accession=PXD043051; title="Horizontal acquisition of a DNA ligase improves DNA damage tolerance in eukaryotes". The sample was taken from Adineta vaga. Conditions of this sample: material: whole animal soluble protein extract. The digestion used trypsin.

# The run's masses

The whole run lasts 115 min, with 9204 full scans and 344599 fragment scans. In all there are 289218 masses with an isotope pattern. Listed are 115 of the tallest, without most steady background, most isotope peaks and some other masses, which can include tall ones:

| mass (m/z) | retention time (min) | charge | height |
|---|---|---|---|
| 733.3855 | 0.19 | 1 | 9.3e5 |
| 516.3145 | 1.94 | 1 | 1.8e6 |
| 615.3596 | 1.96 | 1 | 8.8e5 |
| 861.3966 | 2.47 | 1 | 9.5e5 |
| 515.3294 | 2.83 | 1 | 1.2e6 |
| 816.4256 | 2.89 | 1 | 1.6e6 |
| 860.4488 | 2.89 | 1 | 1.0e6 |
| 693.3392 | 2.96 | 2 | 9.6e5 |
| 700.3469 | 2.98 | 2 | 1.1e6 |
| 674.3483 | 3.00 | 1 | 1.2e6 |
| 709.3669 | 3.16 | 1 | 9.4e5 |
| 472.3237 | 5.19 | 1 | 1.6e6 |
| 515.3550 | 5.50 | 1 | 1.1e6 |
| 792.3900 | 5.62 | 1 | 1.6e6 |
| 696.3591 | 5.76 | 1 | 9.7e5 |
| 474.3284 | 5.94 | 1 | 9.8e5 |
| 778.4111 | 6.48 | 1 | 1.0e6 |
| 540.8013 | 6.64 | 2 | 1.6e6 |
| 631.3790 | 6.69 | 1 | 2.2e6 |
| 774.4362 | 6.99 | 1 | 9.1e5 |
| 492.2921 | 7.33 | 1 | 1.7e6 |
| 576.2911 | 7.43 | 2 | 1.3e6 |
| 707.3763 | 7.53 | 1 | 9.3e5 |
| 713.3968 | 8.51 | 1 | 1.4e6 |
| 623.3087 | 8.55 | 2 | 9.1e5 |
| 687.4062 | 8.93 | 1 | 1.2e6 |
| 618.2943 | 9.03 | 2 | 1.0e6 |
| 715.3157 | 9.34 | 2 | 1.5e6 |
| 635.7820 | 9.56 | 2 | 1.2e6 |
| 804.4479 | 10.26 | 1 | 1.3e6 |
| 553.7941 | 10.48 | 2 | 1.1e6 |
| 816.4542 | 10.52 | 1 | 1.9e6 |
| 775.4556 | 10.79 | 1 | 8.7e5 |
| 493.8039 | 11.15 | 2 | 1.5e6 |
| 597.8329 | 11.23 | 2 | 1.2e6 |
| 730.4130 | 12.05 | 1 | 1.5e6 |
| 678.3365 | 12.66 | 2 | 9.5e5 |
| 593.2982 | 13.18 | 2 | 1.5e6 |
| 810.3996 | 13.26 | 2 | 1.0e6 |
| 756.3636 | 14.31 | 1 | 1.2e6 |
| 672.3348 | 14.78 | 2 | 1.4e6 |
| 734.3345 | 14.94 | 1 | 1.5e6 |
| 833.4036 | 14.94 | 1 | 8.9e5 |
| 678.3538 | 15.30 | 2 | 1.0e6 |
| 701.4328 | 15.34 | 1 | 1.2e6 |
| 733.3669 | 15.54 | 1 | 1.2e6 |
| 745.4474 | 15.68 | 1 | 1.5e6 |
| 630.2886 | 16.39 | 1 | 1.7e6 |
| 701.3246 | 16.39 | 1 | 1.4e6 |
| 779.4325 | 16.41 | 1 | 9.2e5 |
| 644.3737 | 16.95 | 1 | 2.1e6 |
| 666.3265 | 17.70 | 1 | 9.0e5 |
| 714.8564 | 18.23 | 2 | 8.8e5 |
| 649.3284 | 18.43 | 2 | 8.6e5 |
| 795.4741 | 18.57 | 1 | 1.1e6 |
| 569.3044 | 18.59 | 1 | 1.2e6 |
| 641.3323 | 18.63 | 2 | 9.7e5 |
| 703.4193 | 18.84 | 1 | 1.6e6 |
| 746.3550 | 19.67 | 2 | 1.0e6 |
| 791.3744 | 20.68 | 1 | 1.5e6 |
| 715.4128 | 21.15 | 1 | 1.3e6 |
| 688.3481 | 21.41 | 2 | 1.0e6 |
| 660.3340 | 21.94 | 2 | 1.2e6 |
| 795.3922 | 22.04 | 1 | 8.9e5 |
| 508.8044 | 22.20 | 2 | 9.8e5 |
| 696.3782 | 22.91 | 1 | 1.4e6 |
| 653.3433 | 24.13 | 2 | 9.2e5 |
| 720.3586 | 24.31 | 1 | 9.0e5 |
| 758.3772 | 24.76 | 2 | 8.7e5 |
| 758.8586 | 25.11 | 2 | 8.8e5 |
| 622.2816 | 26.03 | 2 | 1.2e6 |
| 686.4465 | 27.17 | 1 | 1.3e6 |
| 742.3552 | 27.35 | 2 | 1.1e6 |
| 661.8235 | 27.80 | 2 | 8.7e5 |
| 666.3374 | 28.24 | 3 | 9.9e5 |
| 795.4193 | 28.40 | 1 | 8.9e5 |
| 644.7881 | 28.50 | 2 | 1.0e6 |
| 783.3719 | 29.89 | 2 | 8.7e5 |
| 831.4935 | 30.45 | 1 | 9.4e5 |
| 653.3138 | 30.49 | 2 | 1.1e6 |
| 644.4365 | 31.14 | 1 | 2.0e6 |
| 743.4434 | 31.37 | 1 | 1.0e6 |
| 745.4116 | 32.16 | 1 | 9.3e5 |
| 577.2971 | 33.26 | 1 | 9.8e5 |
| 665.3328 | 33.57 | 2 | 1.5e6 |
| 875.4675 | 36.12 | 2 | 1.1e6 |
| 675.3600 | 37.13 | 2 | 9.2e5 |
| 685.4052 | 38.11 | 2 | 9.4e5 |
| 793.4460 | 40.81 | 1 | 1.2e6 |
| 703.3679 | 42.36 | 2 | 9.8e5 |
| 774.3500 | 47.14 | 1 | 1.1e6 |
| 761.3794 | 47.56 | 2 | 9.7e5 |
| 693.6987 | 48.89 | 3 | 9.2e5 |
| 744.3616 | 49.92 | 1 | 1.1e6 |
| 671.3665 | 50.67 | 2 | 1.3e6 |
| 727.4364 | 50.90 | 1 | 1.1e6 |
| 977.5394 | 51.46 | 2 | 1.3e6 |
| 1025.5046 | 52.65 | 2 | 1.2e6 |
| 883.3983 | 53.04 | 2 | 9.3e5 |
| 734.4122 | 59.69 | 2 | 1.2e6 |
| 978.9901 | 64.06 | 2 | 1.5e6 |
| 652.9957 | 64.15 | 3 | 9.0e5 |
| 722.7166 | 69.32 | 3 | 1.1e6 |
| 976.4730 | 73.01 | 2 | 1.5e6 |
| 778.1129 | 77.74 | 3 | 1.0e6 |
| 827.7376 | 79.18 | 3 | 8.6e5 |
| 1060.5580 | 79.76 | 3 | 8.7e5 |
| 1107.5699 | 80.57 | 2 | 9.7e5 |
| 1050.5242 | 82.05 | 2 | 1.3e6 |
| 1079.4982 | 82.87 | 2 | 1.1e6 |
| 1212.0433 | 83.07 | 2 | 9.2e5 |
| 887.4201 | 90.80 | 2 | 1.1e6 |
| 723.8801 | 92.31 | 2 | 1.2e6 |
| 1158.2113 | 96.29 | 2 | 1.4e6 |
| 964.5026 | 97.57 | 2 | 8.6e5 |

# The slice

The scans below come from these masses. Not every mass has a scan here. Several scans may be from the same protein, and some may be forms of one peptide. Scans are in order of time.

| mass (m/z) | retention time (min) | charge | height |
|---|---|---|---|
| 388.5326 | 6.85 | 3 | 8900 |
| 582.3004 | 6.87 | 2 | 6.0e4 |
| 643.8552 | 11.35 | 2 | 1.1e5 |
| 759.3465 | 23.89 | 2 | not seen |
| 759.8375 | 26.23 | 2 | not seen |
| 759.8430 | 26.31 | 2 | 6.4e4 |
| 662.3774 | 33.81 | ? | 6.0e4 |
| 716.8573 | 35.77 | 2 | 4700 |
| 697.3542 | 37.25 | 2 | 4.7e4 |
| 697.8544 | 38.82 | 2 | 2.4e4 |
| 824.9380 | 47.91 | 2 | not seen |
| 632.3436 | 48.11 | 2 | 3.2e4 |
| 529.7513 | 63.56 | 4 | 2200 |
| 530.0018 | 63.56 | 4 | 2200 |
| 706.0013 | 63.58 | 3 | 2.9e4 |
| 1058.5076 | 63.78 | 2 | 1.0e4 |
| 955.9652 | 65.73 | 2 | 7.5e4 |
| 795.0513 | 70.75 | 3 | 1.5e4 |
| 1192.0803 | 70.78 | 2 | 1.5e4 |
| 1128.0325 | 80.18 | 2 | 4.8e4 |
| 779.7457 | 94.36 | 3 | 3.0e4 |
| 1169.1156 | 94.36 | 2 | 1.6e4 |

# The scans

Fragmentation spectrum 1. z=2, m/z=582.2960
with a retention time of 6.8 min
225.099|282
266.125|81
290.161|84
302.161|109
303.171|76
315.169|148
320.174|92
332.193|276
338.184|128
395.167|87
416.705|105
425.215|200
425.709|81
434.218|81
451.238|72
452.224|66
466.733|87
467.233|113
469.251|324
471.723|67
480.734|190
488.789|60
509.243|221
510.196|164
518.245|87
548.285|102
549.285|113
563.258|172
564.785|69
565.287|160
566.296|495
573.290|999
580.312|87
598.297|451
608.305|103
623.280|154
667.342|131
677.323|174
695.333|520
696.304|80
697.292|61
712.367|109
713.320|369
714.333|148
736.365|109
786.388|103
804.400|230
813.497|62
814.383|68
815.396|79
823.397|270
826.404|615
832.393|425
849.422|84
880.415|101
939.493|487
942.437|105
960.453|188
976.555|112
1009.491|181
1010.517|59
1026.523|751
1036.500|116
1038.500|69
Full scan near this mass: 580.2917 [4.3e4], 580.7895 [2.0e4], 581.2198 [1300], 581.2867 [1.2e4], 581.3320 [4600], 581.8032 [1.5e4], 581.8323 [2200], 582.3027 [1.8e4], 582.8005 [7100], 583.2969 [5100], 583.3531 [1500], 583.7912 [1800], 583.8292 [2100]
Match: HSLLDEHQGK
Match confidence: secure, 99%
Annotation: b(2) at 225.099, HQ internal at 266.125, y(3)-NH3 at 315.169, b(3)-H2O at 320.174, y(3) at 332.193, b(3) at 338.184, EHQ internal at 395.167, b(7)(2+) at 416.705, y(4)-NH3 at 452.224, y(4) at 469.251, b(8)-H2O(2+) at 471.723, b(8)(2+) at 480.734, b(9)(2+) at 509.243, DEHQ internal at 510.196, b(5)-H2O at 548.285, b(5) at 566.296, parent-H2O(2+) at 573.290, y(5) at 598.297, a(6) at 667.342, b(6)-H2O at 677.323, b(6) at 695.333, y(6)-NH3 at 696.304, y(6) at 713.320, a(7) at 804.400, b(7)-H2O at 814.383, y(7) at 826.404, b(7) at 832.393, y(8) at 939.493, b(8)-H2O at 942.437, b(8) at 960.453, y(9)-NH3 at 1009.491, y(9) at 1026.523

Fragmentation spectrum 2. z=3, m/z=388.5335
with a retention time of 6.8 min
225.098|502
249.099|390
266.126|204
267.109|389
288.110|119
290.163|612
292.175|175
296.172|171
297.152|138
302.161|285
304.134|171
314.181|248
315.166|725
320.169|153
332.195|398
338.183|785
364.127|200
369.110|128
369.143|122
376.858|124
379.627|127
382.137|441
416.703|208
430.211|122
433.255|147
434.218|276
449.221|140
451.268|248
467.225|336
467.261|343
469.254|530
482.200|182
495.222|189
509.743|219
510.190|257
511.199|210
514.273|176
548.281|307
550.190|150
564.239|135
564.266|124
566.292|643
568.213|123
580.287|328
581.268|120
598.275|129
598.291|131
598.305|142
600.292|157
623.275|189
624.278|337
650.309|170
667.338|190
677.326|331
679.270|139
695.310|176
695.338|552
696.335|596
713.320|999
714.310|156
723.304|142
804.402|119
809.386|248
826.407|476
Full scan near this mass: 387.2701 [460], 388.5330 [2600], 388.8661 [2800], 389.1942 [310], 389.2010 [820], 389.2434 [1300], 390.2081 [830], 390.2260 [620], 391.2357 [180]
Same neutral mass as scan 1, in a different charge state and at about the same time. Recurring here: scan 1's b(5), b(6), b(7)(2+), y(3), y(4), y(5), y(6) and y(7).
Match: HSLLDEHQGK
Match confidence: secure, 99%
Annotation: b(2) at 225.098, EH-H2O internal at 249.099, HQ internal at 266.126, EH internal at 267.109, y(3)-H2O at 314.181, y(3)-NH3 at 315.166, b(3)-H2O at 320.169, y(3) at 332.195, b(3) at 338.183, DEH-H2O internal at 364.127, DEH internal at 382.137, b(7)(2+) at 416.703, b(4)-H2O at 433.255, b(4) at 451.268, y(4) at 469.254, LDEH internal at 495.222, b(5)-H2O at 548.281, b(5) at 566.292, y(5)-H2O at 580.287, y(5)-NH3 at 581.268, y(5) at 598.291, a(6) at 667.338, b(6)-H2O at 677.326, y(6)-H2O at 695.310, b(6) at 695.338, y(6) at 713.320, y(7)-NH3 at 809.386, y(7) at 826.407

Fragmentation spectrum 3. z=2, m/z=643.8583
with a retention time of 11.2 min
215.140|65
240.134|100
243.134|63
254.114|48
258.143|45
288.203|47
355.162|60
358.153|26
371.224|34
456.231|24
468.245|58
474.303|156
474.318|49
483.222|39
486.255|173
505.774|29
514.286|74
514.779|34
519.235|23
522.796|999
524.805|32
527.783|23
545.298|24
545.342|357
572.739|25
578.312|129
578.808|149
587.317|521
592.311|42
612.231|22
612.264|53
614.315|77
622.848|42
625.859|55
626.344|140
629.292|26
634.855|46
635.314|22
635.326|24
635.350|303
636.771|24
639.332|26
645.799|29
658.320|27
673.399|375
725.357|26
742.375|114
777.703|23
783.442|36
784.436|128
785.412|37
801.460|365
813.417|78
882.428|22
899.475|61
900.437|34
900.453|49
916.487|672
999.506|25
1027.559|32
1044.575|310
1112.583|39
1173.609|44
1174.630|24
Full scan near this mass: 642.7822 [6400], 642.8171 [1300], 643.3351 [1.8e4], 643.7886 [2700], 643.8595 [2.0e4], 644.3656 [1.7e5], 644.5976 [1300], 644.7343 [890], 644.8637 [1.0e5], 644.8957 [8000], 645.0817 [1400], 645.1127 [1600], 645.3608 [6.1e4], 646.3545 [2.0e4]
Match: IEKDQQASVIR
Match confidence: secure, 99%
Annotation: a(2) at 215.140, EK-H2O internal at 240.134, b(2) at 243.134, EK internal at 258.143, y(2) at 288.203, b(3) at 371.224, b(4)-H2O at 468.245, y(4) at 474.303, b(4) at 486.255, y(9)-NH3(2+) at 514.286, y(9)(2+) at 522.796, y(5) at 545.342, y(10)-H2O(2+) at 578.312, y(10)-NH3(2+) at 578.808, y(10)(2+) at 587.317, b(5) at 614.315, parent-H2O(2+) at 634.855, parent-NH3(2+) at 635.350, y(6) at 673.399, b(6)-NH3 at 725.357, b(6) at 742.375, y(7)-H2O at 783.442, y(7)-NH3 at 784.436, a(7) at 785.412, y(7) at 801.460, b(7) at 813.417, b(8)-H2O at 882.428, y(8)-NH3 at 899.475, b(8) at 900.437, y(8) at 916.487, b(9) at 999.506, y(9)-NH3 at 1027.559, y(9) at 1044.575, b(10) at 1112.583, y(10) at 1173.609

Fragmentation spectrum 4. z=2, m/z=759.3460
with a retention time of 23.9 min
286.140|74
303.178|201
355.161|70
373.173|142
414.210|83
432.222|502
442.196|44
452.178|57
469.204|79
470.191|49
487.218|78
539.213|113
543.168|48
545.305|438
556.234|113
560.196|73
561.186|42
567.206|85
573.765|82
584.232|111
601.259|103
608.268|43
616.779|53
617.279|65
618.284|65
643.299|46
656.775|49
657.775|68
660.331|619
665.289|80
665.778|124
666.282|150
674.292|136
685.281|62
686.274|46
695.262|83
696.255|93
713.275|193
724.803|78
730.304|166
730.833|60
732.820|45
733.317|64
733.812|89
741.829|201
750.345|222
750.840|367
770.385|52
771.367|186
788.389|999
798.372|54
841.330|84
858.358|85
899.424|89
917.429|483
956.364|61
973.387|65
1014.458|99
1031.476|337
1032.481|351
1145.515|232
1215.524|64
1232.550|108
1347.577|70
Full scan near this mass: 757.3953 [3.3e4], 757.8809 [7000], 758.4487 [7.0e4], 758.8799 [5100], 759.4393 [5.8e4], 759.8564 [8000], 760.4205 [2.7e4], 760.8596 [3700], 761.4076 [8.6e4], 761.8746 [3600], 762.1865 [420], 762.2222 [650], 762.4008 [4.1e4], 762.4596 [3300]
Match: GLDSNNEQDLEQR
Match confidence: secure, 99%
Annotation: b(3) at 286.140, y(2) at 303.178, b(4)-H2O at 355.161, b(4) at 373.173, y(3)-H2O at 414.210, y(3) at 432.222, b(5)-H2O at 469.204, b(5)-NH3 at 470.191, b(5) at 487.218, y(4) at 545.305, b(6)-NH3 at 584.232, b(6) at 601.259, y(10)-NH3(2+) at 608.268, y(10)(2+) at 616.779, y(10)(2+) 13C at 617.279, y(5)-NH3 at 643.299, y(5) at 660.331, y(11)-H2O(2+) at 665.289, y(11)-NH3(2+) at 665.778, y(11)-NH3(2+) 13C at 666.282, y(11)(2+) at 674.292, b(7)-NH3 at 713.275, b(7) at 730.304, y(12)(2+) at 730.833, parent-H2O(2+) at 750.345, parent-H2O(2+) 13C at 750.840, y(6)-H2O at 770.385, y(6)-NH3 at 771.367, y(6) at 788.389, b(8)-NH3 at 841.330, b(8) at 858.358, y(7)-H2O at 899.424, y(7) at 917.429, b(9)-NH3 at 956.364, b(9) at 973.387, y(8)-NH3 at 1014.458, y(8) at 1031.476, y(8) 13C at 1032.481, y(9) at 1145.515, b(11) at 1215.524, y(10) at 1232.550, y(11) at 1347.577

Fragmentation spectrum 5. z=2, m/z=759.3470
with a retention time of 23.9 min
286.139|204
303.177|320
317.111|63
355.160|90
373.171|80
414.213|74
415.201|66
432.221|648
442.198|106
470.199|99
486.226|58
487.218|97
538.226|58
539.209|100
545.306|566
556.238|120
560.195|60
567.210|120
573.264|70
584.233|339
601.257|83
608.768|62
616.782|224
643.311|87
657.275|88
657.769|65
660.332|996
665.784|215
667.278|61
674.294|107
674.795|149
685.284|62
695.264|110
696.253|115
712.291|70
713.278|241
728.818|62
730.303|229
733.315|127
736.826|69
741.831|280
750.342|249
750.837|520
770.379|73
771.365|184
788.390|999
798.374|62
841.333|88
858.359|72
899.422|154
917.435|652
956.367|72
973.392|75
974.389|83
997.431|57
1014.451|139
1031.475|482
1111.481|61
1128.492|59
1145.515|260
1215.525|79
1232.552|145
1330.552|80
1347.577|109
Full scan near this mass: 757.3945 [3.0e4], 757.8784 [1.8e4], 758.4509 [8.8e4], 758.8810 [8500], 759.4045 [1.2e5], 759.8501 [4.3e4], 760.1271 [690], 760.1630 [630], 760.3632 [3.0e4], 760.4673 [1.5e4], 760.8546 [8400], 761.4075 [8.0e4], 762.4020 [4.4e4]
The same precursor as scan 4 and at about the same time. The peaks in common include that scan's y(6), y(7), y(8), y(9), y(10), y(10)(2+), y(11) and y(11)(2+).
Match: GLDSNNEQDLEQR
Match confidence: secure, 99%
Annotation: b(3) at 286.139, y(2) at 303.177, DSN internal at 317.111, b(4)-H2O at 355.160, b(4) at 373.171, y(3)-H2O at 414.213, y(3) at 432.221, b(5) at 487.218, y(4) at 545.306, y(9)(2+) at 573.264, b(6)-NH3 at 584.233, b(6) at 601.257, y(10)(2+) at 616.782, y(5)-NH3 at 643.311, y(5) at 660.332, y(11)-NH3(2+) at 665.784, y(11)(2+) at 674.294, y(11)(2+) 13C at 674.795, b(7)-H2O at 712.291, b(7)-NH3 at 713.278, b(7) at 730.303, parent-H2O(2+) at 750.342, parent-NH3(2+) at 750.837, y(6)-H2O at 770.379, y(6)-NH3 at 771.365, y(6) at 788.390, b(8)-NH3 at 841.333, b(8) at 858.359, y(7)-H2O at 899.422, y(7) at 917.435, b(9)-NH3 at 956.367, b(9) at 973.392, b(9) 13C at 974.389, y(8)-NH3 at 1014.451, y(8) at 1031.475, y(9)-NH3 at 1128.492, y(9) at 1145.515, b(11) at 1215.525, y(10) at 1232.552, y(11)-NH3 at 1330.552, y(11) at 1347.577

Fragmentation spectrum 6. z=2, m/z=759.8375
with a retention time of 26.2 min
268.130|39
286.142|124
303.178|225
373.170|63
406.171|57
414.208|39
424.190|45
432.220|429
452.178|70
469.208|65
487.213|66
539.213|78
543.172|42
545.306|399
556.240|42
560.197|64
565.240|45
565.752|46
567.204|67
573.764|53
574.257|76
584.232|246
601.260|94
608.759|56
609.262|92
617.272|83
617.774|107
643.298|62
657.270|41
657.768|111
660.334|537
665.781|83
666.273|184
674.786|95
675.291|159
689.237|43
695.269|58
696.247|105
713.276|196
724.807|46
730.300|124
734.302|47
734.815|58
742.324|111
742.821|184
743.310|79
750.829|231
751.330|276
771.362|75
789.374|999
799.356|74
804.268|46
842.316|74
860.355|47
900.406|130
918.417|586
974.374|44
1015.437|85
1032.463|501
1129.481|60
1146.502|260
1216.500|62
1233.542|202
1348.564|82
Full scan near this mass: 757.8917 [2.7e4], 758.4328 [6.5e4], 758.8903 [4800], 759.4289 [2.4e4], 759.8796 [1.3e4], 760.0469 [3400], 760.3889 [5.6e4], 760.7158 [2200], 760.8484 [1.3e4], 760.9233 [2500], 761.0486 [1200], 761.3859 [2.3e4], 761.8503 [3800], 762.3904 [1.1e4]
Compared with scan 5, the neutral mass is about 0.98 Da heavier. Shared peaks include that scan's b(4), b(5), b(6), b(7), y(2), y(3), y(4) and y(5). Shifted by that mass: scan 5's b(9) to 974.374, b(11) to 1216.500, y(6) to 789.374, y(7) to 918.417, y(8) to 1032.463.
Match: GLDSNNEQ[Deamidated]DLEQR
Match confidence: secure, 99%
Annotation: b(3)-H2O at 268.130, b(3) at 286.142, y(2) at 303.178, b(4) at 373.170, y(3)-H2O at 414.208, y(3) at 432.220, b(5)-H2O at 469.208, b(5) at 487.213, y(4) at 545.306, y(9)-NH3(2+) at 565.240, y(9)(2+) at 573.764, b(6)-NH3 at 584.232, b(6) at 601.260, y(10)-NH3(2+) at 608.759, y(10)(2+) at 617.272, y(10)(2+) 13C at 617.774, y(5)-NH3 at 643.298, y(5) at 660.334, y(11)-H2O(2+) at 665.781, y(11)-NH3(2+) at 666.273, y(11)(2+) at 674.786, b(7)-NH3 at 713.276, b(7) at 730.300, parent-H2O(2+) at 750.829, parent-NH3(2+) at 751.330, y(6)-H2O at 771.362, y(6) at 789.374, b(8)-NH3 at 842.316, y(7)-H2O at 900.406, y(7) at 918.417, b(9) at 974.374, y(8)-NH3 at 1015.437, y(8) at 1032.463, y(9)-NH3 at 1129.481, y(9) at 1146.502, b(11) at 1216.500, y(10) at 1233.542, y(11) at 1348.564

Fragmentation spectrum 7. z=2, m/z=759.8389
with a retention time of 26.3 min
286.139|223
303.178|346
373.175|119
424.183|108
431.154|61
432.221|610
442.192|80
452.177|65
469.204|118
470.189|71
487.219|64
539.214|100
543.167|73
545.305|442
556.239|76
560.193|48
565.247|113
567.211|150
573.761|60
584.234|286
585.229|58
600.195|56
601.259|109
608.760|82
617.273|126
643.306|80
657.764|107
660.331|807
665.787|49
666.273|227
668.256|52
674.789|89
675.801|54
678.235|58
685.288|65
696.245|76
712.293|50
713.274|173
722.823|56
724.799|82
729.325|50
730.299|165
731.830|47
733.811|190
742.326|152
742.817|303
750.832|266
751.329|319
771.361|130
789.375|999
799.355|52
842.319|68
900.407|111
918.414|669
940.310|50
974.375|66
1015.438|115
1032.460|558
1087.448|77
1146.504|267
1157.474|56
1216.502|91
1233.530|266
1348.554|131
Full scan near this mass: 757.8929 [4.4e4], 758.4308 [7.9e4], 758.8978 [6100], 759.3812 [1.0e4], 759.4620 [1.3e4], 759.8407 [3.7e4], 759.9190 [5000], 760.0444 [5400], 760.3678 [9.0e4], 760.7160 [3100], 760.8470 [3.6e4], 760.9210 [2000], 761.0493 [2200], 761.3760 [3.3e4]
Same precursor as scan 6 and at about the same time. The peaks in common include scan 6's y(7), y(8), y(9), y(9)(2+), y(10), y(10)(2+), y(11) and y(11)(2+).
Match: GLDSNNEQ[Deamidated]DLEQR
Match confidence: secure, 99%
Annotation: b(3) at 286.139, y(2) at 303.178, b(4) at 373.175, DSNN internal at 431.154, y(3) at 432.221, b(5)-H2O at 469.204, b(5)-NH3 at 470.189, b(5) at 487.219, y(4) at 545.305, y(9)-NH3(2+) at 565.247, y(9)(2+) at 573.761, b(6)-NH3 at 584.234, b(6) at 601.259, y(10)-NH3(2+) at 608.760, y(10)(2+) at 617.273, y(5)-NH3 at 643.306, y(5) at 660.331, y(11)-H2O(2+) at 665.787, y(11)-NH3(2+) at 666.273, y(11)(2+) at 674.789, b(7)-H2O at 712.293, b(7)-NH3 at 713.274, y(12)-NH3(2+) at 722.823, b(7) at 730.299, parent-H2O(2+) at 750.832, parent-NH3(2+) at 751.329, y(6)-H2O at 771.361, y(6) at 789.375, b(8)-NH3 at 842.319, y(7)-H2O at 900.407, y(7) at 918.414, b(9) at 974.375, y(8)-NH3 at 1015.438, y(8) at 1032.460, b(10) at 1087.448, y(9) at 1146.504, b(11) at 1216.502, y(10) at 1233.530, y(11) at 1348.554

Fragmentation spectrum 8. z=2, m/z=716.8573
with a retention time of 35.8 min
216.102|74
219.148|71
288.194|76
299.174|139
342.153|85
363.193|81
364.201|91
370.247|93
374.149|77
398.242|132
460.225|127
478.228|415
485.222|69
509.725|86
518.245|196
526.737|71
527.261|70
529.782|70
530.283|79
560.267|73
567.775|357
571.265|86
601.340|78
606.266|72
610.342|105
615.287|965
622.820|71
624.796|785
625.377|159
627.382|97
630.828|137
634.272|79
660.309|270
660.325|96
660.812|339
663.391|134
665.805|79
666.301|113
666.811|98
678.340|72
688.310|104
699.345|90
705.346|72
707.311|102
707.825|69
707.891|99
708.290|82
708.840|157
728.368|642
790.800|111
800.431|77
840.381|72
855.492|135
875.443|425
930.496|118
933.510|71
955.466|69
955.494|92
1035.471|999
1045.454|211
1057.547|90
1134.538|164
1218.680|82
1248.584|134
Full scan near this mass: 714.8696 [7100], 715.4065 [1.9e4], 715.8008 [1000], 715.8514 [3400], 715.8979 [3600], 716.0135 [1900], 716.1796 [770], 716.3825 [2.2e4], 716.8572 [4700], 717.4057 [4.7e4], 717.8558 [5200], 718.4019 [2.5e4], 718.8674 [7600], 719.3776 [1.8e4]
Match: IANVC[Carbamidomethyl]FLHDTSR
Match confidence: secure, 99%
Annotation: b(3) at 299.174, y(3) at 363.193, a(4) at 370.247, NVC[Carbamidomethyl] internal at 374.149, b(4) at 398.242, y(4)-H2O at 460.225, y(4) at 478.228, y(8)-NH3(2+) at 509.725, y(8)(2+) at 518.245, y(9)(2+) at 567.775, y(5) at 615.287, y(10)(2+) at 624.796, y(11)(2+) at 660.309, y(11)(2+) 13C at 660.812, b(6)-NH3 at 688.310, b(6) at 705.346, y(6) at 728.368, b(7)-H2O at 800.431, y(7) at 875.443, b(8) at 955.494, y(8) at 1035.471, y(9) at 1134.538, y(10) at 1248.584

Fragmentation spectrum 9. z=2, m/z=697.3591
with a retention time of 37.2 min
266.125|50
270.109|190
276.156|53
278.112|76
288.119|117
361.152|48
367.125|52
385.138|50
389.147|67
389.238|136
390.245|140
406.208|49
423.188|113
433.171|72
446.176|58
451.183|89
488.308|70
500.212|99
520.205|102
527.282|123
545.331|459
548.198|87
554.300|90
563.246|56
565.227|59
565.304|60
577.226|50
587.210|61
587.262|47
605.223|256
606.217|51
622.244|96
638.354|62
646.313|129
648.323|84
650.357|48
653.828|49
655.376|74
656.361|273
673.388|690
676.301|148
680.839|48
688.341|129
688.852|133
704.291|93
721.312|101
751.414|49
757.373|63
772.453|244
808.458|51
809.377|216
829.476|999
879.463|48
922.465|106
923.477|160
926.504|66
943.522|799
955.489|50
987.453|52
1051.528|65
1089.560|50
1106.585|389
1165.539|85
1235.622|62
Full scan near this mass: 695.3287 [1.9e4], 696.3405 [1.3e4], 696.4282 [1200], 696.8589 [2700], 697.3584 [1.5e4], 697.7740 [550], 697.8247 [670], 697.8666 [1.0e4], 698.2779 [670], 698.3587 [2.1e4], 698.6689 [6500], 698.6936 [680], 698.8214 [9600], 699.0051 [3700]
Match: ASEYNGVQGVLEK
Match confidence: probable, 90%
Annotation: b(3)-H2O at 270.109, y(2) at 276.156, YN internal at 278.112, b(3) at 288.119, y(3) at 389.238, a(4) at 423.188, b(4)-H2O at 433.171, b(4) at 451.183, y(4) at 488.308, y(5) at 545.331, b(5)-NH3 at 548.198, b(5) at 565.227, b(6)-NH3 at 605.223, b(6) at 622.244, y(6)-H2O at 655.376, y(6)-NH3 at 656.361, y(6) at 673.388, parent-H2O(2+) at 688.341, b(7)-NH3 at 704.291, b(7) at 721.312, y(7) at 772.453, y(8) at 829.476, y(9)-NH3 at 926.504, y(9) at 943.522, b(10)-H2O at 987.453, y(10)-NH3 at 1089.560, y(10) at 1106.585, y(11) at 1235.622

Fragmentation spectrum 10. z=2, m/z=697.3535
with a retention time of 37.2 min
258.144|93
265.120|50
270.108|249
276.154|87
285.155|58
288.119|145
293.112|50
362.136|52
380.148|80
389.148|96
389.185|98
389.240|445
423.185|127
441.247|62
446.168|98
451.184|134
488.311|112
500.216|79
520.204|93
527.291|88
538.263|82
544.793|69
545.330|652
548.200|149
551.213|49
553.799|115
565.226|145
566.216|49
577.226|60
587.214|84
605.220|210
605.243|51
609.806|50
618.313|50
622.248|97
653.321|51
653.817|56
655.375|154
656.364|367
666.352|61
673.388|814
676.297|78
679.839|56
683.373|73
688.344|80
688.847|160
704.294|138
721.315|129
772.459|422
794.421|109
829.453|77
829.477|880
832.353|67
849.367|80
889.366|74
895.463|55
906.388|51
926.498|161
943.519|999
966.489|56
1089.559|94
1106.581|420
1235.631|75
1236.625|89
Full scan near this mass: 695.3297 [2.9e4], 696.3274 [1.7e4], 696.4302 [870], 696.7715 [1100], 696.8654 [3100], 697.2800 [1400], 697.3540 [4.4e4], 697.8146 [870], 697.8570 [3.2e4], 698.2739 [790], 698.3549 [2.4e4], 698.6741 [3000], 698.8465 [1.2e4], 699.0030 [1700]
Same precursor as scan 9 and at about the same time. Recurring here: that scan's y(4), y(5), y(6), y(7), y(8), y(9), y(10) and y(11).
Match: ASEYNGVQGVLEK
Match confidence: secure, 99%
Annotation: y(2)-H2O at 258.144, EY-CO internal at 265.120, b(3)-H2O at 270.108, y(2) at 276.154, GVQ internal at 285.155, b(3) at 288.119, EY internal at 293.112, SEY-H2O internal at 362.136, SEY internal at 380.148, y(3) at 389.240, a(4) at 423.185, b(4) at 451.184, y(4) at 488.311, y(10)-H2O(2+) at 544.793, y(5) at 545.330, b(5)-NH3 at 548.200, y(10)(2+) at 553.799, b(5) at 565.226, b(6)-NH3 at 605.220, y(11)-NH3(2+) at 609.806, y(11)(2+) at 618.313, b(6) at 622.248, y(12)-NH3(2+) at 653.321, y(12)-NH3(2+) 13C at 653.817, y(6)-H2O at 655.375, y(6)-NH3 at 656.364, y(6) at 673.388, parent-H2O(2+) at 688.344, parent-NH3(2+) at 688.847, b(7)-NH3 at 704.294, b(7) at 721.315, y(7) at 772.459, y(8) at 829.477, b(8)-NH3 at 832.353, b(8) at 849.367, b(9)-NH3 at 889.366, b(9) at 906.388, y(9)-NH3 at 926.498, y(9) at 943.519, y(10)-NH3 at 1089.559, y(10) at 1106.581, y(11) at 1235.631, y(11) 13C at 1236.625

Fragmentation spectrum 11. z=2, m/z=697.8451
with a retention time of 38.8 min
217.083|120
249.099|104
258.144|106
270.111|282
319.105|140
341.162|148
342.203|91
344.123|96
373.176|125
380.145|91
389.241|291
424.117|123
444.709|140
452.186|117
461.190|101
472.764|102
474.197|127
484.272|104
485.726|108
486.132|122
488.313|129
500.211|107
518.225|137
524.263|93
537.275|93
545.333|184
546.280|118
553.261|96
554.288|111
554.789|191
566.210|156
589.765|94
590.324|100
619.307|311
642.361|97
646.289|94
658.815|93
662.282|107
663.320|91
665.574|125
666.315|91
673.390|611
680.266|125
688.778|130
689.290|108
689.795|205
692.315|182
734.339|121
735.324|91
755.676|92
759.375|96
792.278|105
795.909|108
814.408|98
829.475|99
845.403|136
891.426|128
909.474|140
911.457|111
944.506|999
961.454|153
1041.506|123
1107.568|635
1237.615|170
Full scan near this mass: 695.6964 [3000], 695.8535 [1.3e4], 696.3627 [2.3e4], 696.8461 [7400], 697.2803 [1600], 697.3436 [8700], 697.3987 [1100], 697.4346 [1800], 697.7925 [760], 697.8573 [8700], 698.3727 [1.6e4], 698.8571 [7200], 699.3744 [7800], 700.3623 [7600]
Compared with scan 9, the neutral mass is about 0.97 Da heavier. Recurring here: that scan's y(3), y(4), y(5), y(6) and y(8). Shifted by that mass: that scan's b(5) to 566.210, y(9) to 944.506, y(10) to 1107.568.
Match: ASEYN[Deamidated]GVQGVLEK
Match confidence: secure, 99%
Annotation: y(2)-H2O at 258.144, b(3)-H2O at 270.111, VLE internal at 342.203, SEY internal at 380.145, y(3) at 389.241, y(9)(2+) at 472.764, y(4) at 488.313, y(5) at 545.333, y(10)(2+) at 554.288, b(5) at 566.210, y(6) at 673.390, y(8) at 829.475, y(9) at 944.506, y(10) at 1107.568

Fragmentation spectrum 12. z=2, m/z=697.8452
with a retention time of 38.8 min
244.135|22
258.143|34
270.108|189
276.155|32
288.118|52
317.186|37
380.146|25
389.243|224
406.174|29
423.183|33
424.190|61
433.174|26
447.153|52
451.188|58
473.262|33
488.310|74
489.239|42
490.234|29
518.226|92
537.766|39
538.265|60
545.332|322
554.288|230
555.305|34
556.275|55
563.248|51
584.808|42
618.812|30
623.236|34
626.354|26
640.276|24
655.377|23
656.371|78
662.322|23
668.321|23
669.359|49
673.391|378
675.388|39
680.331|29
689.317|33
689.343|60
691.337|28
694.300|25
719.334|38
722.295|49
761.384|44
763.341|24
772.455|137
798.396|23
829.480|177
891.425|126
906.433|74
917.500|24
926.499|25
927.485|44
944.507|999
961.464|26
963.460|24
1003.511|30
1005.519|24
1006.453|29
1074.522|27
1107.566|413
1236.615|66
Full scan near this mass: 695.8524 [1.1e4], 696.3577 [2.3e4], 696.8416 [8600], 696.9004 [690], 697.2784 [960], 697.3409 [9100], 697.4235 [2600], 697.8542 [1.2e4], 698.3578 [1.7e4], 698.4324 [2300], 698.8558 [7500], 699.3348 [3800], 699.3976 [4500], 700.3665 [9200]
The same precursor as scan 11 and at about the same time. Shared peaks include that scan's y(3), y(4), y(5), y(6), y(8), y(9), y(10) and y(10)(2+).
Match: ASEYN[Deamidated]GVQGVLEK
Match confidence: secure, 99%
Annotation: y(2)-H2O at 258.143, b(3)-H2O at 270.108, y(2) at 276.155, b(3) at 288.118, SEY internal at 380.146, y(3) at 389.243, b(4)-H2O at 433.174, b(4) at 451.188, y(4) at 488.310, y(5) at 545.332, y(10)(2+) at 554.288, y(11)(2+) at 618.812, b(6) at 623.236, y(6)-H2O at 655.377, y(6)-NH3 at 656.371, y(12)(2+) at 662.322, y(6) at 673.391, parent-NH3(2+) at 689.343, b(7) at 722.295, y(7) at 772.455, y(8) at 829.480, y(9)-H2O at 926.499, y(9)-NH3 at 927.485, y(9) at 944.507, b(10) at 1006.453, y(10) at 1107.566, y(11) at 1236.615

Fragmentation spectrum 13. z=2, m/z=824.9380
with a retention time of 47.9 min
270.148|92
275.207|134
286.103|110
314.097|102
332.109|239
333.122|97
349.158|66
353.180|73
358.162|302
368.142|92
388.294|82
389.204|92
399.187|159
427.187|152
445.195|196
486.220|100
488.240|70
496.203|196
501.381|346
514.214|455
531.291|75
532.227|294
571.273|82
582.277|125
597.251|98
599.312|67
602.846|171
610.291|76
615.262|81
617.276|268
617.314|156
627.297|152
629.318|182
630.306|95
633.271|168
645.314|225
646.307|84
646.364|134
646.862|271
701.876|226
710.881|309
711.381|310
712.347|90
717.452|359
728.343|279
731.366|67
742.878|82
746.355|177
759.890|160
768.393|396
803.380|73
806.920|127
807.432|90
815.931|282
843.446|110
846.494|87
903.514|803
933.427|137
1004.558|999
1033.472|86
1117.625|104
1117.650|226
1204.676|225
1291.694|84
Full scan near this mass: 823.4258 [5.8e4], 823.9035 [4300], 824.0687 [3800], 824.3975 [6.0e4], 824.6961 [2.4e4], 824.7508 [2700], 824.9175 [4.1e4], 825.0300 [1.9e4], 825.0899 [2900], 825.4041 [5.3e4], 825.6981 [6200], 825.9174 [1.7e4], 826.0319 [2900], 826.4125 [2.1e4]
Match: IDESSLTGETDLIKK
Match confidence: favoured, 65%
Next best: IDESSITGETDLIKK (outside chance, 35%)
These differ only by I and L, which have the same mass.
Annotation for the first candidate: y(2) at 275.207, DES-H2O internal at 314.097, DES internal at 332.109, b(3) at 358.162, y(3) at 388.294, SSLT internal at 389.204, b(4)-H2O at 427.187, b(4) at 445.195, y(4) at 501.381, b(5)-H2O at 514.214, b(5) at 532.227, y(11)(2+) at 602.846, a(6) at 617.314, b(6)-H2O at 627.297, b(6) at 645.314, y(12)(2+) at 646.364, y(13)-H2O(2+) at 701.876, y(13)(2+) at 710.881, y(13)(2+) 13C at 711.381, y(6) at 717.452, b(7)-H2O at 728.343, b(14)-H2O(2+) at 742.878, b(7) at 746.355, y(14)-NH3(2+) at 759.890, y(14)(2+) at 768.393, b(8) at 803.380, parent-H2O(2+) at 815.931, y(7) at 846.494, y(8) at 903.514, y(9) at 1004.558, b(10) at 1033.472, y(10) at 1117.650, y(11) at 1204.676, y(12) at 1291.694

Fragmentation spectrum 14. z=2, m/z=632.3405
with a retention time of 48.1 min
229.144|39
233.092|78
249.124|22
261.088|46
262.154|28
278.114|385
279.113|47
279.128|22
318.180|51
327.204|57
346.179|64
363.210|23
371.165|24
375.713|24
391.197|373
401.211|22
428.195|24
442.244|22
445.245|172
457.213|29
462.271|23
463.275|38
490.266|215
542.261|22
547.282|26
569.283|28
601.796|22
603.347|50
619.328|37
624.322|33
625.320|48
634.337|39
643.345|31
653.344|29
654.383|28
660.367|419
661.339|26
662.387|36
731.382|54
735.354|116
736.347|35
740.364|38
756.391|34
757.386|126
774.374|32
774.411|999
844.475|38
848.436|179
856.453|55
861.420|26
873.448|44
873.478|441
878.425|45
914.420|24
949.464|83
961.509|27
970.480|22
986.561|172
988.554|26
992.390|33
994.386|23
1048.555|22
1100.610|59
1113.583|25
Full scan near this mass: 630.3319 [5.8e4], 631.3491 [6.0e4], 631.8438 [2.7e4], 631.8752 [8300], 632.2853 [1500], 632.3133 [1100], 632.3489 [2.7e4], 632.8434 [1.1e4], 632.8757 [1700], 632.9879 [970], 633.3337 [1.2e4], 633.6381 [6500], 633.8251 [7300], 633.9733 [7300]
Match: YNLVNGIVESR
Match confidence: secure, 99%
Annotation: b(2)-NH3 at 261.088, y(2) at 262.154, b(2) at 278.114, NLV internal at 327.204, a(3) at 363.210, b(3) at 391.197, a(4) at 462.271, b(4) at 490.266, y(5) at 603.347, y(6)-NH3 at 643.345, y(6) at 660.367, b(6) at 661.339, b(7)-H2O at 756.391, b(7)-NH3 at 757.386, b(7) at 774.411, b(8)-NH3 at 856.453, b(8) at 873.478, y(9) at 986.561, y(10) at 1100.610

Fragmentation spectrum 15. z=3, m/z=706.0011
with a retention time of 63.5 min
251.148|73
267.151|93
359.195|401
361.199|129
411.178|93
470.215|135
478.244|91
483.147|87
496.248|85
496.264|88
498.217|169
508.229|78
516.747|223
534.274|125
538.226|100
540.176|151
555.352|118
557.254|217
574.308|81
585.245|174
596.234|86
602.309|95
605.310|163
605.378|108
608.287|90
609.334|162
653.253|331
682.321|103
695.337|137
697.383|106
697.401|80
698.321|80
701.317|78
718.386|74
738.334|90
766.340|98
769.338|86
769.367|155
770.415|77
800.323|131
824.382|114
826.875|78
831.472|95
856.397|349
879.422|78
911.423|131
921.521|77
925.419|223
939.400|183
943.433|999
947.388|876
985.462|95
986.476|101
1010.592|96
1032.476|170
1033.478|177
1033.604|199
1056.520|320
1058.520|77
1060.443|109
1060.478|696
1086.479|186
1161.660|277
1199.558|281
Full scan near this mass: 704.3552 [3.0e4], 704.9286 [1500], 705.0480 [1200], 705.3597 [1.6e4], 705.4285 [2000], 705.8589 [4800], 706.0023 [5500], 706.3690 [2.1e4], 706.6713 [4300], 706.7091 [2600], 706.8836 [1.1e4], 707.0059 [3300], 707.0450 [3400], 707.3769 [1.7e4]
Match: FFLGHDDN[Deamidated]IISSC[Carbamidomethyl]LHPDK
Match confidence: probable, 95%
Annotation: LH internal at 251.148, a(2) at 267.151, y(3) at 359.195, C[Carbamidomethyl]LH internal at 411.178, y(4)-H2O at 478.244, HDDN[Deamidated] internal at 483.147, y(4) at 496.248, SC[Carbamidomethyl]LH internal at 498.217, b(5) at 602.309, y(5) at 609.334, y(6) at 769.367, y(7) at 856.397, y(16)(2+) at 911.423, y(8)-H2O at 925.419, y(8) at 943.433, b(8) at 947.388, a(9) at 1032.476, a(9) 13C at 1033.478, y(9) at 1056.520, b(9) at 1060.478

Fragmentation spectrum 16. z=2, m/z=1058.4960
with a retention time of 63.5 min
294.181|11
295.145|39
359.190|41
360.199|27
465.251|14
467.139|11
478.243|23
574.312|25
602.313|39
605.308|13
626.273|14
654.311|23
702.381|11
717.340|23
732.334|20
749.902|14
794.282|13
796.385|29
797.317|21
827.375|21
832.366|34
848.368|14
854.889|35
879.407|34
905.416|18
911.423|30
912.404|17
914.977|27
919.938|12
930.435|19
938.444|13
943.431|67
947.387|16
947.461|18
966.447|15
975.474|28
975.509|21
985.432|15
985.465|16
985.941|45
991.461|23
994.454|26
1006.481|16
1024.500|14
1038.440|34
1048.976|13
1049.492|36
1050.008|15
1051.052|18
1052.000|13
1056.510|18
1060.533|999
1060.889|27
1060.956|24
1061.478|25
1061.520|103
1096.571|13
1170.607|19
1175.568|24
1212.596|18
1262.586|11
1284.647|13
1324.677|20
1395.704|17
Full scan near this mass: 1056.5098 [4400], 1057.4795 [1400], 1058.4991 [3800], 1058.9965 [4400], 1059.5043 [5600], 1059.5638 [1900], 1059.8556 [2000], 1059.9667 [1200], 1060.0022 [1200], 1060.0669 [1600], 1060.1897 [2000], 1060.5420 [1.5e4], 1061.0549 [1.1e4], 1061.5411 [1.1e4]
The same neutral mass as scan 15, in a different charge state and at about the same time. The peaks in common include scan 15's b(5), b(8), y(3), y(8), y(9) and y(16)(2+).
Match: FFLGHDDN[Deamidated]IISSC[Carbamidomethyl]LHPDK
Match confidence: secure, 98%
Annotation: b(2) at 295.145, y(3) at 359.190, b(4) at 465.251, y(4)-H2O at 478.243, a(5) at 574.312, b(5) at 602.313, b(6) at 717.340, b(7) at 832.366, y(15)(2+) at 854.889, b(15)(2+) at 879.407, y(16)(2+) at 911.423, y(8) at 943.431, b(8) at 947.387, b(17)(2+) at 985.432, parent-H2O(2+) at 1049.492, y(9) at 1056.510, y(11) at 1284.647

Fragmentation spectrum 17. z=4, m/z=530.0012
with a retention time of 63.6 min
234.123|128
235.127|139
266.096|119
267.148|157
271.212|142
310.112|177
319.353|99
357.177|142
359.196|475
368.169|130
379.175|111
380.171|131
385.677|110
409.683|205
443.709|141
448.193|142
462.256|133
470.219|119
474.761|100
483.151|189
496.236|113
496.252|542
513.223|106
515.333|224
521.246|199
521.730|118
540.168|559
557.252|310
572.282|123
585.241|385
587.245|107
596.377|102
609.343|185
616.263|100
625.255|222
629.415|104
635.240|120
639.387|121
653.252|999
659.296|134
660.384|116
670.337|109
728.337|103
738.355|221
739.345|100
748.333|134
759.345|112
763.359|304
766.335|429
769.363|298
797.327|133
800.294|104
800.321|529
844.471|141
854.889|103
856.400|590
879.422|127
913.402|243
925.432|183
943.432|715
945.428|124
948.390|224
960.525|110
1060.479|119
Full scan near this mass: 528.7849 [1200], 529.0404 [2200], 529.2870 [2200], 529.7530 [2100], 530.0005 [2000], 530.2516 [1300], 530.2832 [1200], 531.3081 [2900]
Match: FFLGHDDN[Deamidated]IISSC[Carbamidomethyl]LHPDK selected as M+1
Match confidence: probable, 90%
Annotation: a(2) at 267.148, y(3) at 359.196, HDDN[Deamidated] internal at 483.151, y(4) at 496.252, b(9)-H2O(2+) at 521.730, y(5) at 609.343, y(6) at 769.363, y(15)(2+) at 854.889, y(7) at 856.400, y(8)-H2O at 925.432, y(8) at 943.432, b(9) at 1060.479

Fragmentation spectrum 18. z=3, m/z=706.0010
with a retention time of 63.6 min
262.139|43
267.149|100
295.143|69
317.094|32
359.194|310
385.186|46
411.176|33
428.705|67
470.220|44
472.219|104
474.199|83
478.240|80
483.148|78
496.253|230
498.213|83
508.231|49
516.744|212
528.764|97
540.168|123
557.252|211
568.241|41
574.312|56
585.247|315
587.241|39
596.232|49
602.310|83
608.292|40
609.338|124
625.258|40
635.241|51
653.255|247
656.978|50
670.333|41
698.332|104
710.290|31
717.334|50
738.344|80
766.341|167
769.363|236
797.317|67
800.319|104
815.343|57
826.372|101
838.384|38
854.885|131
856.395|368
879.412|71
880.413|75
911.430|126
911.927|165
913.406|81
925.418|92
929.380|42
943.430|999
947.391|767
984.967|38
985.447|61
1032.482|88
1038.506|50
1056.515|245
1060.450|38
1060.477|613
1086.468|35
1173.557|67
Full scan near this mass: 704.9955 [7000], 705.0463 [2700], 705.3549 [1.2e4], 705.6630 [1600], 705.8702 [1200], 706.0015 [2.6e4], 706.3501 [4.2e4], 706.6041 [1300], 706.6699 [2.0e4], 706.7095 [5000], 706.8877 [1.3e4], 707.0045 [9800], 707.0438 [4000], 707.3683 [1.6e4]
Same precursor as scan 15 and at about the same time. The peaks in common include scan 15's y(3), y(4), y(5), y(6), y(7), y(8), y(9) and y(16)(2+).
Match: FFLGHDDN[Deamidated]IISSC[Carbamidomethyl]LHPDK
Match confidence: secure, 98%
Annotation: y(2) at 262.139, a(2) at 267.149, b(2) at 295.143, y(3) at 359.194, y(6)(2+) at 385.186, y(7)(2+) at 428.705, y(8)(2+) at 472.219, b(8)(2+) at 474.199, y(4)-H2O at 478.240, HDDN[Deamidated] internal at 483.148, y(4) at 496.253, SC[Carbamidomethyl]LH internal at 498.213, C[Carbamidomethyl]LHP internal at 508.231, y(9)(2+) at 528.764, a(5) at 574.312, b(5) at 602.310, y(5) at 609.338, y(17)(3+) at 656.978, b(6) at 717.334, y(6) at 769.363, y(14)(2+) at 826.372, y(7)-H2O at 838.384, y(15)(2+) at 854.885, y(7) at 856.395, b(15)(2+) at 879.412, y(16)(2+) at 911.430, y(16)(2+) 13C at 911.927, y(8)-H2O at 925.418, b(8)-H2O at 929.380, y(8) at 943.430, b(8) at 947.391, y(17)(2+) at 984.967, b(17)(2+) at 985.447, a(9) at 1032.482, y(9)-H2O at 1038.506, y(9) at 1056.515, b(9) at 1060.477, b(10) at 1173.557

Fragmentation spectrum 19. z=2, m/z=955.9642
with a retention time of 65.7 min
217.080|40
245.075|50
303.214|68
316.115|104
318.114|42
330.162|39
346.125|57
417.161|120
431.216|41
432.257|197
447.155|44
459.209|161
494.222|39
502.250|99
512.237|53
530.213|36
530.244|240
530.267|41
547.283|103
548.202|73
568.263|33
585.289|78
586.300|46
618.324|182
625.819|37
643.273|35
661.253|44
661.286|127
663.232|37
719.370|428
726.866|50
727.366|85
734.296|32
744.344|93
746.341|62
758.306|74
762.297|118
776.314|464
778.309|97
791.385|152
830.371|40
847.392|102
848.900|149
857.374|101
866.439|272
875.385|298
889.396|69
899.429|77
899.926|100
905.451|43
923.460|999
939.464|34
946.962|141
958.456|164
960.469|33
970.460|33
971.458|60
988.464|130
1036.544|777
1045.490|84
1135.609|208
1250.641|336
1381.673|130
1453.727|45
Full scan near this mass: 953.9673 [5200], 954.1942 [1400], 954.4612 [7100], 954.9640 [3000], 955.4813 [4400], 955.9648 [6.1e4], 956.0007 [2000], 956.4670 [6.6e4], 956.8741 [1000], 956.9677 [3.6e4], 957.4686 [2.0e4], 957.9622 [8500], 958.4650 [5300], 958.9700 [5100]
Match: unassigned

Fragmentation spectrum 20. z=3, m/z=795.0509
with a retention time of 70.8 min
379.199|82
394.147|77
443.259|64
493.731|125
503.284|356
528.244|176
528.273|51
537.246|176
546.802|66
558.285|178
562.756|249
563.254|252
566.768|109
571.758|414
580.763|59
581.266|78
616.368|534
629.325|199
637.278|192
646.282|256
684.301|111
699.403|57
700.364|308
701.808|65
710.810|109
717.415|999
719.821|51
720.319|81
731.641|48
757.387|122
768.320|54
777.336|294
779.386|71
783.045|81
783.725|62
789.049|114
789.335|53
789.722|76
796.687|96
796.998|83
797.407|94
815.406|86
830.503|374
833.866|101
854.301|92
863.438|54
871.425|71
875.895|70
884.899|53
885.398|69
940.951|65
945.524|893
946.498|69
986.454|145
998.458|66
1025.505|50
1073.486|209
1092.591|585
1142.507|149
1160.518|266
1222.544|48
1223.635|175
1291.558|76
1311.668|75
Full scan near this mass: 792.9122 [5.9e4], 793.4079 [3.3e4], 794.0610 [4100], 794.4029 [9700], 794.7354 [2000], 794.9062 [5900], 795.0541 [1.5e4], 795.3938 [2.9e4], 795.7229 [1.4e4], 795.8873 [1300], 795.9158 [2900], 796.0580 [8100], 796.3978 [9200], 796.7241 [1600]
Match: KAAATDAAGGGDSSMFDITLDQLK
Match confidence: secure, 99%
Annotation: b(9)(2+) at 379.199, b(5) at 443.259, b(12)(2+) at 493.731, y(4) at 503.284, b(13)-H2O(2+) at 528.244, b(13)(2+) at 537.246, y(9)(2+) at 546.802, b(6) at 558.285, b(14)-H2O(2+) at 571.758, b(14)(2+) at 580.763, b(14)(2+) 13C at 581.266, y(5) at 616.368, b(7) at 629.325, b(15)-H2O(2+) at 637.278, b(15)(2+) at 646.282, y(6)-H2O at 699.403, b(8) at 700.364, b(16)-H2O(2+) at 710.810, y(6) at 717.415, b(16)(2+) at 719.821, b(16)(2+) 13C at 720.319, b(9) at 757.387, b(17)-H2O(2+) at 768.320, b(17)(2+) at 777.336, parent-H2O(3+) at 789.049, y(7) at 830.503, b(18)(2+) at 833.866, b(11) at 871.425, b(19)-NH3(2+) at 875.895, b(20)(2+) at 940.951, y(8) at 945.524, b(12) at 986.454, b(21)(2+) at 998.458, b(13) at 1073.486, y(9) at 1092.591, b(14)-H2O at 1142.507, b(14) at 1160.518, y(10) at 1223.635, b(15) at 1291.558

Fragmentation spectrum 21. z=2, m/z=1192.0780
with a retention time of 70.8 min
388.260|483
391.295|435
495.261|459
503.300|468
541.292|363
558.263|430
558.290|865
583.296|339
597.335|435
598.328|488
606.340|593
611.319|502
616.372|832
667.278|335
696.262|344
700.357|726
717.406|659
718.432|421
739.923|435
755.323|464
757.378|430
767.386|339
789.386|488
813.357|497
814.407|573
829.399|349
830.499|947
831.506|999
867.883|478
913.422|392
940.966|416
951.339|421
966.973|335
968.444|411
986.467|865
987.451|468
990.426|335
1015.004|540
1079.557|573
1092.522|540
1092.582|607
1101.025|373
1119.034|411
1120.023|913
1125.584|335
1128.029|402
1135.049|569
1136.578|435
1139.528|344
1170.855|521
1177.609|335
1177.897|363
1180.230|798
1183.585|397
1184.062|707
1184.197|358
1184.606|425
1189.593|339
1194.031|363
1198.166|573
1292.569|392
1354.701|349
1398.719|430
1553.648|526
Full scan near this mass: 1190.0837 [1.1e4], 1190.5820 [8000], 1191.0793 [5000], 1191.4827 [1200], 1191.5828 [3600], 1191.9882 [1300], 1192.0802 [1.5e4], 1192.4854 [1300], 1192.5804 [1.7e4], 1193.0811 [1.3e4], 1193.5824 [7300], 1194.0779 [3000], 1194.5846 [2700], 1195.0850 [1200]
Same neutral mass as scan 20, at another charge and at about the same time. Shared peaks include that scan's b(6), b(8), b(9), b(12), y(5), y(6), y(7) and y(9).
Match: KAAATDAAGGGDSSMFDITLDQLK
Match confidence: secure, 99%
Annotation: y(3) at 388.260, b(6) at 558.290, b(7)-H2O at 611.319, y(5) at 616.372, b(8) at 700.357, y(6) at 717.406, b(9) at 757.378, b(10) at 814.407, y(7) at 830.499, y(7) 13C at 831.506, y(18)(2+) at 913.422, b(12)-H2O at 968.444, b(12) at 986.467, y(22)(2+) at 1092.522, y(9) at 1092.582, b(23)(2+) at 1119.034, y(23)(2+) at 1128.029, parent-NH3(2+) at 1183.585, b(17) at 1553.648

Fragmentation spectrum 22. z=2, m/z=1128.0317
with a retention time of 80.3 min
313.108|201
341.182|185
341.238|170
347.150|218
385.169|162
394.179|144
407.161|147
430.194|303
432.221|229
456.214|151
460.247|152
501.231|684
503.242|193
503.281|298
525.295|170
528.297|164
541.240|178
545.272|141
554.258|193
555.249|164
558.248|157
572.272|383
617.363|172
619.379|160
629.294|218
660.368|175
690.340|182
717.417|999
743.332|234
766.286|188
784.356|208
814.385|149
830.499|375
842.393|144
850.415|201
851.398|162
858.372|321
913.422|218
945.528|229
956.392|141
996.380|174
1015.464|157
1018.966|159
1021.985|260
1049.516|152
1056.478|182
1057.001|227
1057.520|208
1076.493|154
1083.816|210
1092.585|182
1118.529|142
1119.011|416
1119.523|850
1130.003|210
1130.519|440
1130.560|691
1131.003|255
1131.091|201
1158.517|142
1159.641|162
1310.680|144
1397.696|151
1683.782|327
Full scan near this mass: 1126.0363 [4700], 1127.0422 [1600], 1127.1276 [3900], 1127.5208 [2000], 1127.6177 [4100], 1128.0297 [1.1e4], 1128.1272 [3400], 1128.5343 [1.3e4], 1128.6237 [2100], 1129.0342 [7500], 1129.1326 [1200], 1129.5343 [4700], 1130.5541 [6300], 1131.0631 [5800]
Against scan 20, this peptide measures about 128.08 Da lighter. Recurring here: that scan's y(4), y(6), y(7), y(8) and y(9). Moved by the same mass: scan 20's b(6) to 430.194 (b(5) here), b(7) to 501.231 (b(6) here), b(8) to 572.272 (b(7) here), b(9) to 629.294 (b(8) here), b(11) to 743.332 (b(10) here).
Match: AAATDAAGGGDSSMFDITLDQLK
Match confidence: secure, 99%
Annotation: b(5) at 430.194, b(6) at 501.231, y(4) at 503.281, b(7)-H2O at 554.258, b(7) at 572.272, b(8) at 629.294, y(12)-H2O(2+) at 690.340, y(6) at 717.417, b(10) at 743.332, y(7) at 830.499, y(16)(2+) at 842.393, b(11) at 858.372, y(18)(2+) at 913.422, y(8) at 945.528, y(21)(2+) at 1057.001, y(9) at 1092.585, parent-H2O(2+) at 1119.011, parent-NH3(2+) at 1119.523, y(11) at 1310.680, y(12) at 1397.696, y(16) at 1683.782

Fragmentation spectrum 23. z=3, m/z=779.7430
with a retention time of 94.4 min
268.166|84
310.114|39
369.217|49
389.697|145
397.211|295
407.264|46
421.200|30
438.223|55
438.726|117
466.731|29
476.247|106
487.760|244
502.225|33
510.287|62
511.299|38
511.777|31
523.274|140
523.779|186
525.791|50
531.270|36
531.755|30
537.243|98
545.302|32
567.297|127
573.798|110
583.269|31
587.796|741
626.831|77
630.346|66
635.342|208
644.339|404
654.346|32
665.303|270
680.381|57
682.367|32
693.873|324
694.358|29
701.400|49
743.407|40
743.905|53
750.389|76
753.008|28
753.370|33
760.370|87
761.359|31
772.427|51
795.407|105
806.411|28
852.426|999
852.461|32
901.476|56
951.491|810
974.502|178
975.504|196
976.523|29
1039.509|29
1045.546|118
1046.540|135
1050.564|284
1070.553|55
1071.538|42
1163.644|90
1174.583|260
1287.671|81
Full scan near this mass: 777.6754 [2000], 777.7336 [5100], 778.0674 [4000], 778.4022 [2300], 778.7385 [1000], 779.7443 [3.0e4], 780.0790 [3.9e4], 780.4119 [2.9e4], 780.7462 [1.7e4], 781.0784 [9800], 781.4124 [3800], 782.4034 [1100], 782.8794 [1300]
Match: DGHIQQIPVADLVVGDLC[Carbamidomethyl]FIK
Match confidence: secure, 99%
Annotation: PVA internal at 268.166, b(3) at 310.114, y(6)-NH3(2+) at 389.697, y(3) at 407.264, y(8)(2+) at 476.247, y(9)(2+) at 525.791, y(4) at 567.297, b(11)(2+) at 587.796, b(12)(2+) at 644.339, y(5) at 680.381, b(13)(2+) at 693.873, b(14)(2+) at 743.407, b(14)(2+) 13C at 743.905, y(6) at 795.407, y(7) at 852.426, y(8) at 951.491, b(19)(2+) at 1039.509, y(9) at 1050.564, y(10) at 1163.644, b(11) at 1174.583, b(12) at 1287.671

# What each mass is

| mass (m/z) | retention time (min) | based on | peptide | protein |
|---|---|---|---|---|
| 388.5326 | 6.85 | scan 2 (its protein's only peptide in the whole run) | HSLLDEHQGK | Beta-lactamase-related domain-containing protein (A0A814PXH8) (rests on one peptide) |
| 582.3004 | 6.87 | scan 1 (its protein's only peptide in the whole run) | HSLLDEHQGK | Beta-lactamase-related domain-containing protein (A0A814PXH8) (rests on one peptide) |
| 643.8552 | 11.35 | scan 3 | IEKDQQASVIR | Calcium-transporting ATPase (B3G3X4) |
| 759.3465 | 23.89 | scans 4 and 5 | GLDSNNEQDLEQR | Calcium-transporting ATPase (B3G3X4) |
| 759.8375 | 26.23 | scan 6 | GLDSNNEQ[Deamidated]DLEQR | Calcium-transporting ATPase (B3G3X4) |
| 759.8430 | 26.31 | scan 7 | GLDSNNEQ[Deamidated]DLEQR | Calcium-transporting ATPase (B3G3X4) |
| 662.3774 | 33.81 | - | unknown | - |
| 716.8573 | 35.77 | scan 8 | IANVC[Carbamidomethyl]FLHDTSR | Echinoderm microtubule-associated protein-like 6 (A0A818IC54) |
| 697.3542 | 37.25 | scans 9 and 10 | ASEYNGVQGVLEK | Calcium-transporting ATPase (B3G3X4) |
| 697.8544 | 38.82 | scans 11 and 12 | ASEYN[Deamidated]GVQGVLEK | Calcium-transporting ATPase (B3G3X4) |
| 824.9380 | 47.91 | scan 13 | IDESSLTGETDLIKK (I or L uncertain) | a variant or close relative of Calcium-transporting ATPase (B3G3X4) |
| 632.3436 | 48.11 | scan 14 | YNLVNGIVESR | a variant or close relative of Calcium-transporting ATPase (B3G3X4) |
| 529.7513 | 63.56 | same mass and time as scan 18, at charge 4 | FFLGHDDN[Deamidated]IISSC[Carbamidomethyl]LHPDK | Echinoderm microtubule-associated protein-like 6 (A0A818IC54) |
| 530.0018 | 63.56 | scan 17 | FFLGHDDN[Deamidated]IISSC[Carbamidomethyl]LHPDK selected as M+1 | Echinoderm microtubule-associated protein-like 6 (A0A818IC54) |
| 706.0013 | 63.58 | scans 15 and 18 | FFLGHDDN[Deamidated]IISSC[Carbamidomethyl]LHPDK | Echinoderm microtubule-associated protein-like 6 (A0A818IC54) |
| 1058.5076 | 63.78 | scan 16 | FFLGHDDN[Deamidated]IISSC[Carbamidomethyl]LHPDK | Echinoderm microtubule-associated protein-like 6 (A0A818IC54) |
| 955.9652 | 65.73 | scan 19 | unknown | - |
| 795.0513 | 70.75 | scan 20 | KAAATDAAGGGDSSMFDITLDQLK | Calcium-transporting ATPase (B3G3X4) |
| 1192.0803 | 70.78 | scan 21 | KAAATDAAGGGDSSMFDITLDQLK | Calcium-transporting ATPase (B3G3X4) |
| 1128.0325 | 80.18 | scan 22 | AAATDAAGGGDSSMFDITLDQLK | Calcium-transporting ATPase (B3G3X4) |
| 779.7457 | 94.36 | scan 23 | DGHIQQIPVADLVVGDLC[Carbamidomethyl]FIK | a variant or close relative of Calcium-transporting ATPase (B3G3X4) |
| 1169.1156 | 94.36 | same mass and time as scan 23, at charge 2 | DGHIQQIPVADLVVGDLC[Carbamidomethyl]FIK | a variant or close relative of Calcium-transporting ATPase (B3G3X4) |

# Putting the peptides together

- Scans 3, 4, 5, 6, 7, 9, 10, 11, 12, 13, 14, 20, 21, 22 and 23: 8 peptides of Calcium-transporting ATPase (B3G3X4, Adineta vaga) or of its close relatives.
- Scans 8, 15, 16, 17 and 18: 2 peptides of Echinoderm microtubule-associated protein-like 6 (KXQ929_LOCUS950, A0A818IC54, Adineta steineri). These scans cover residues 72-89 and 606-617 of its 2117 residues.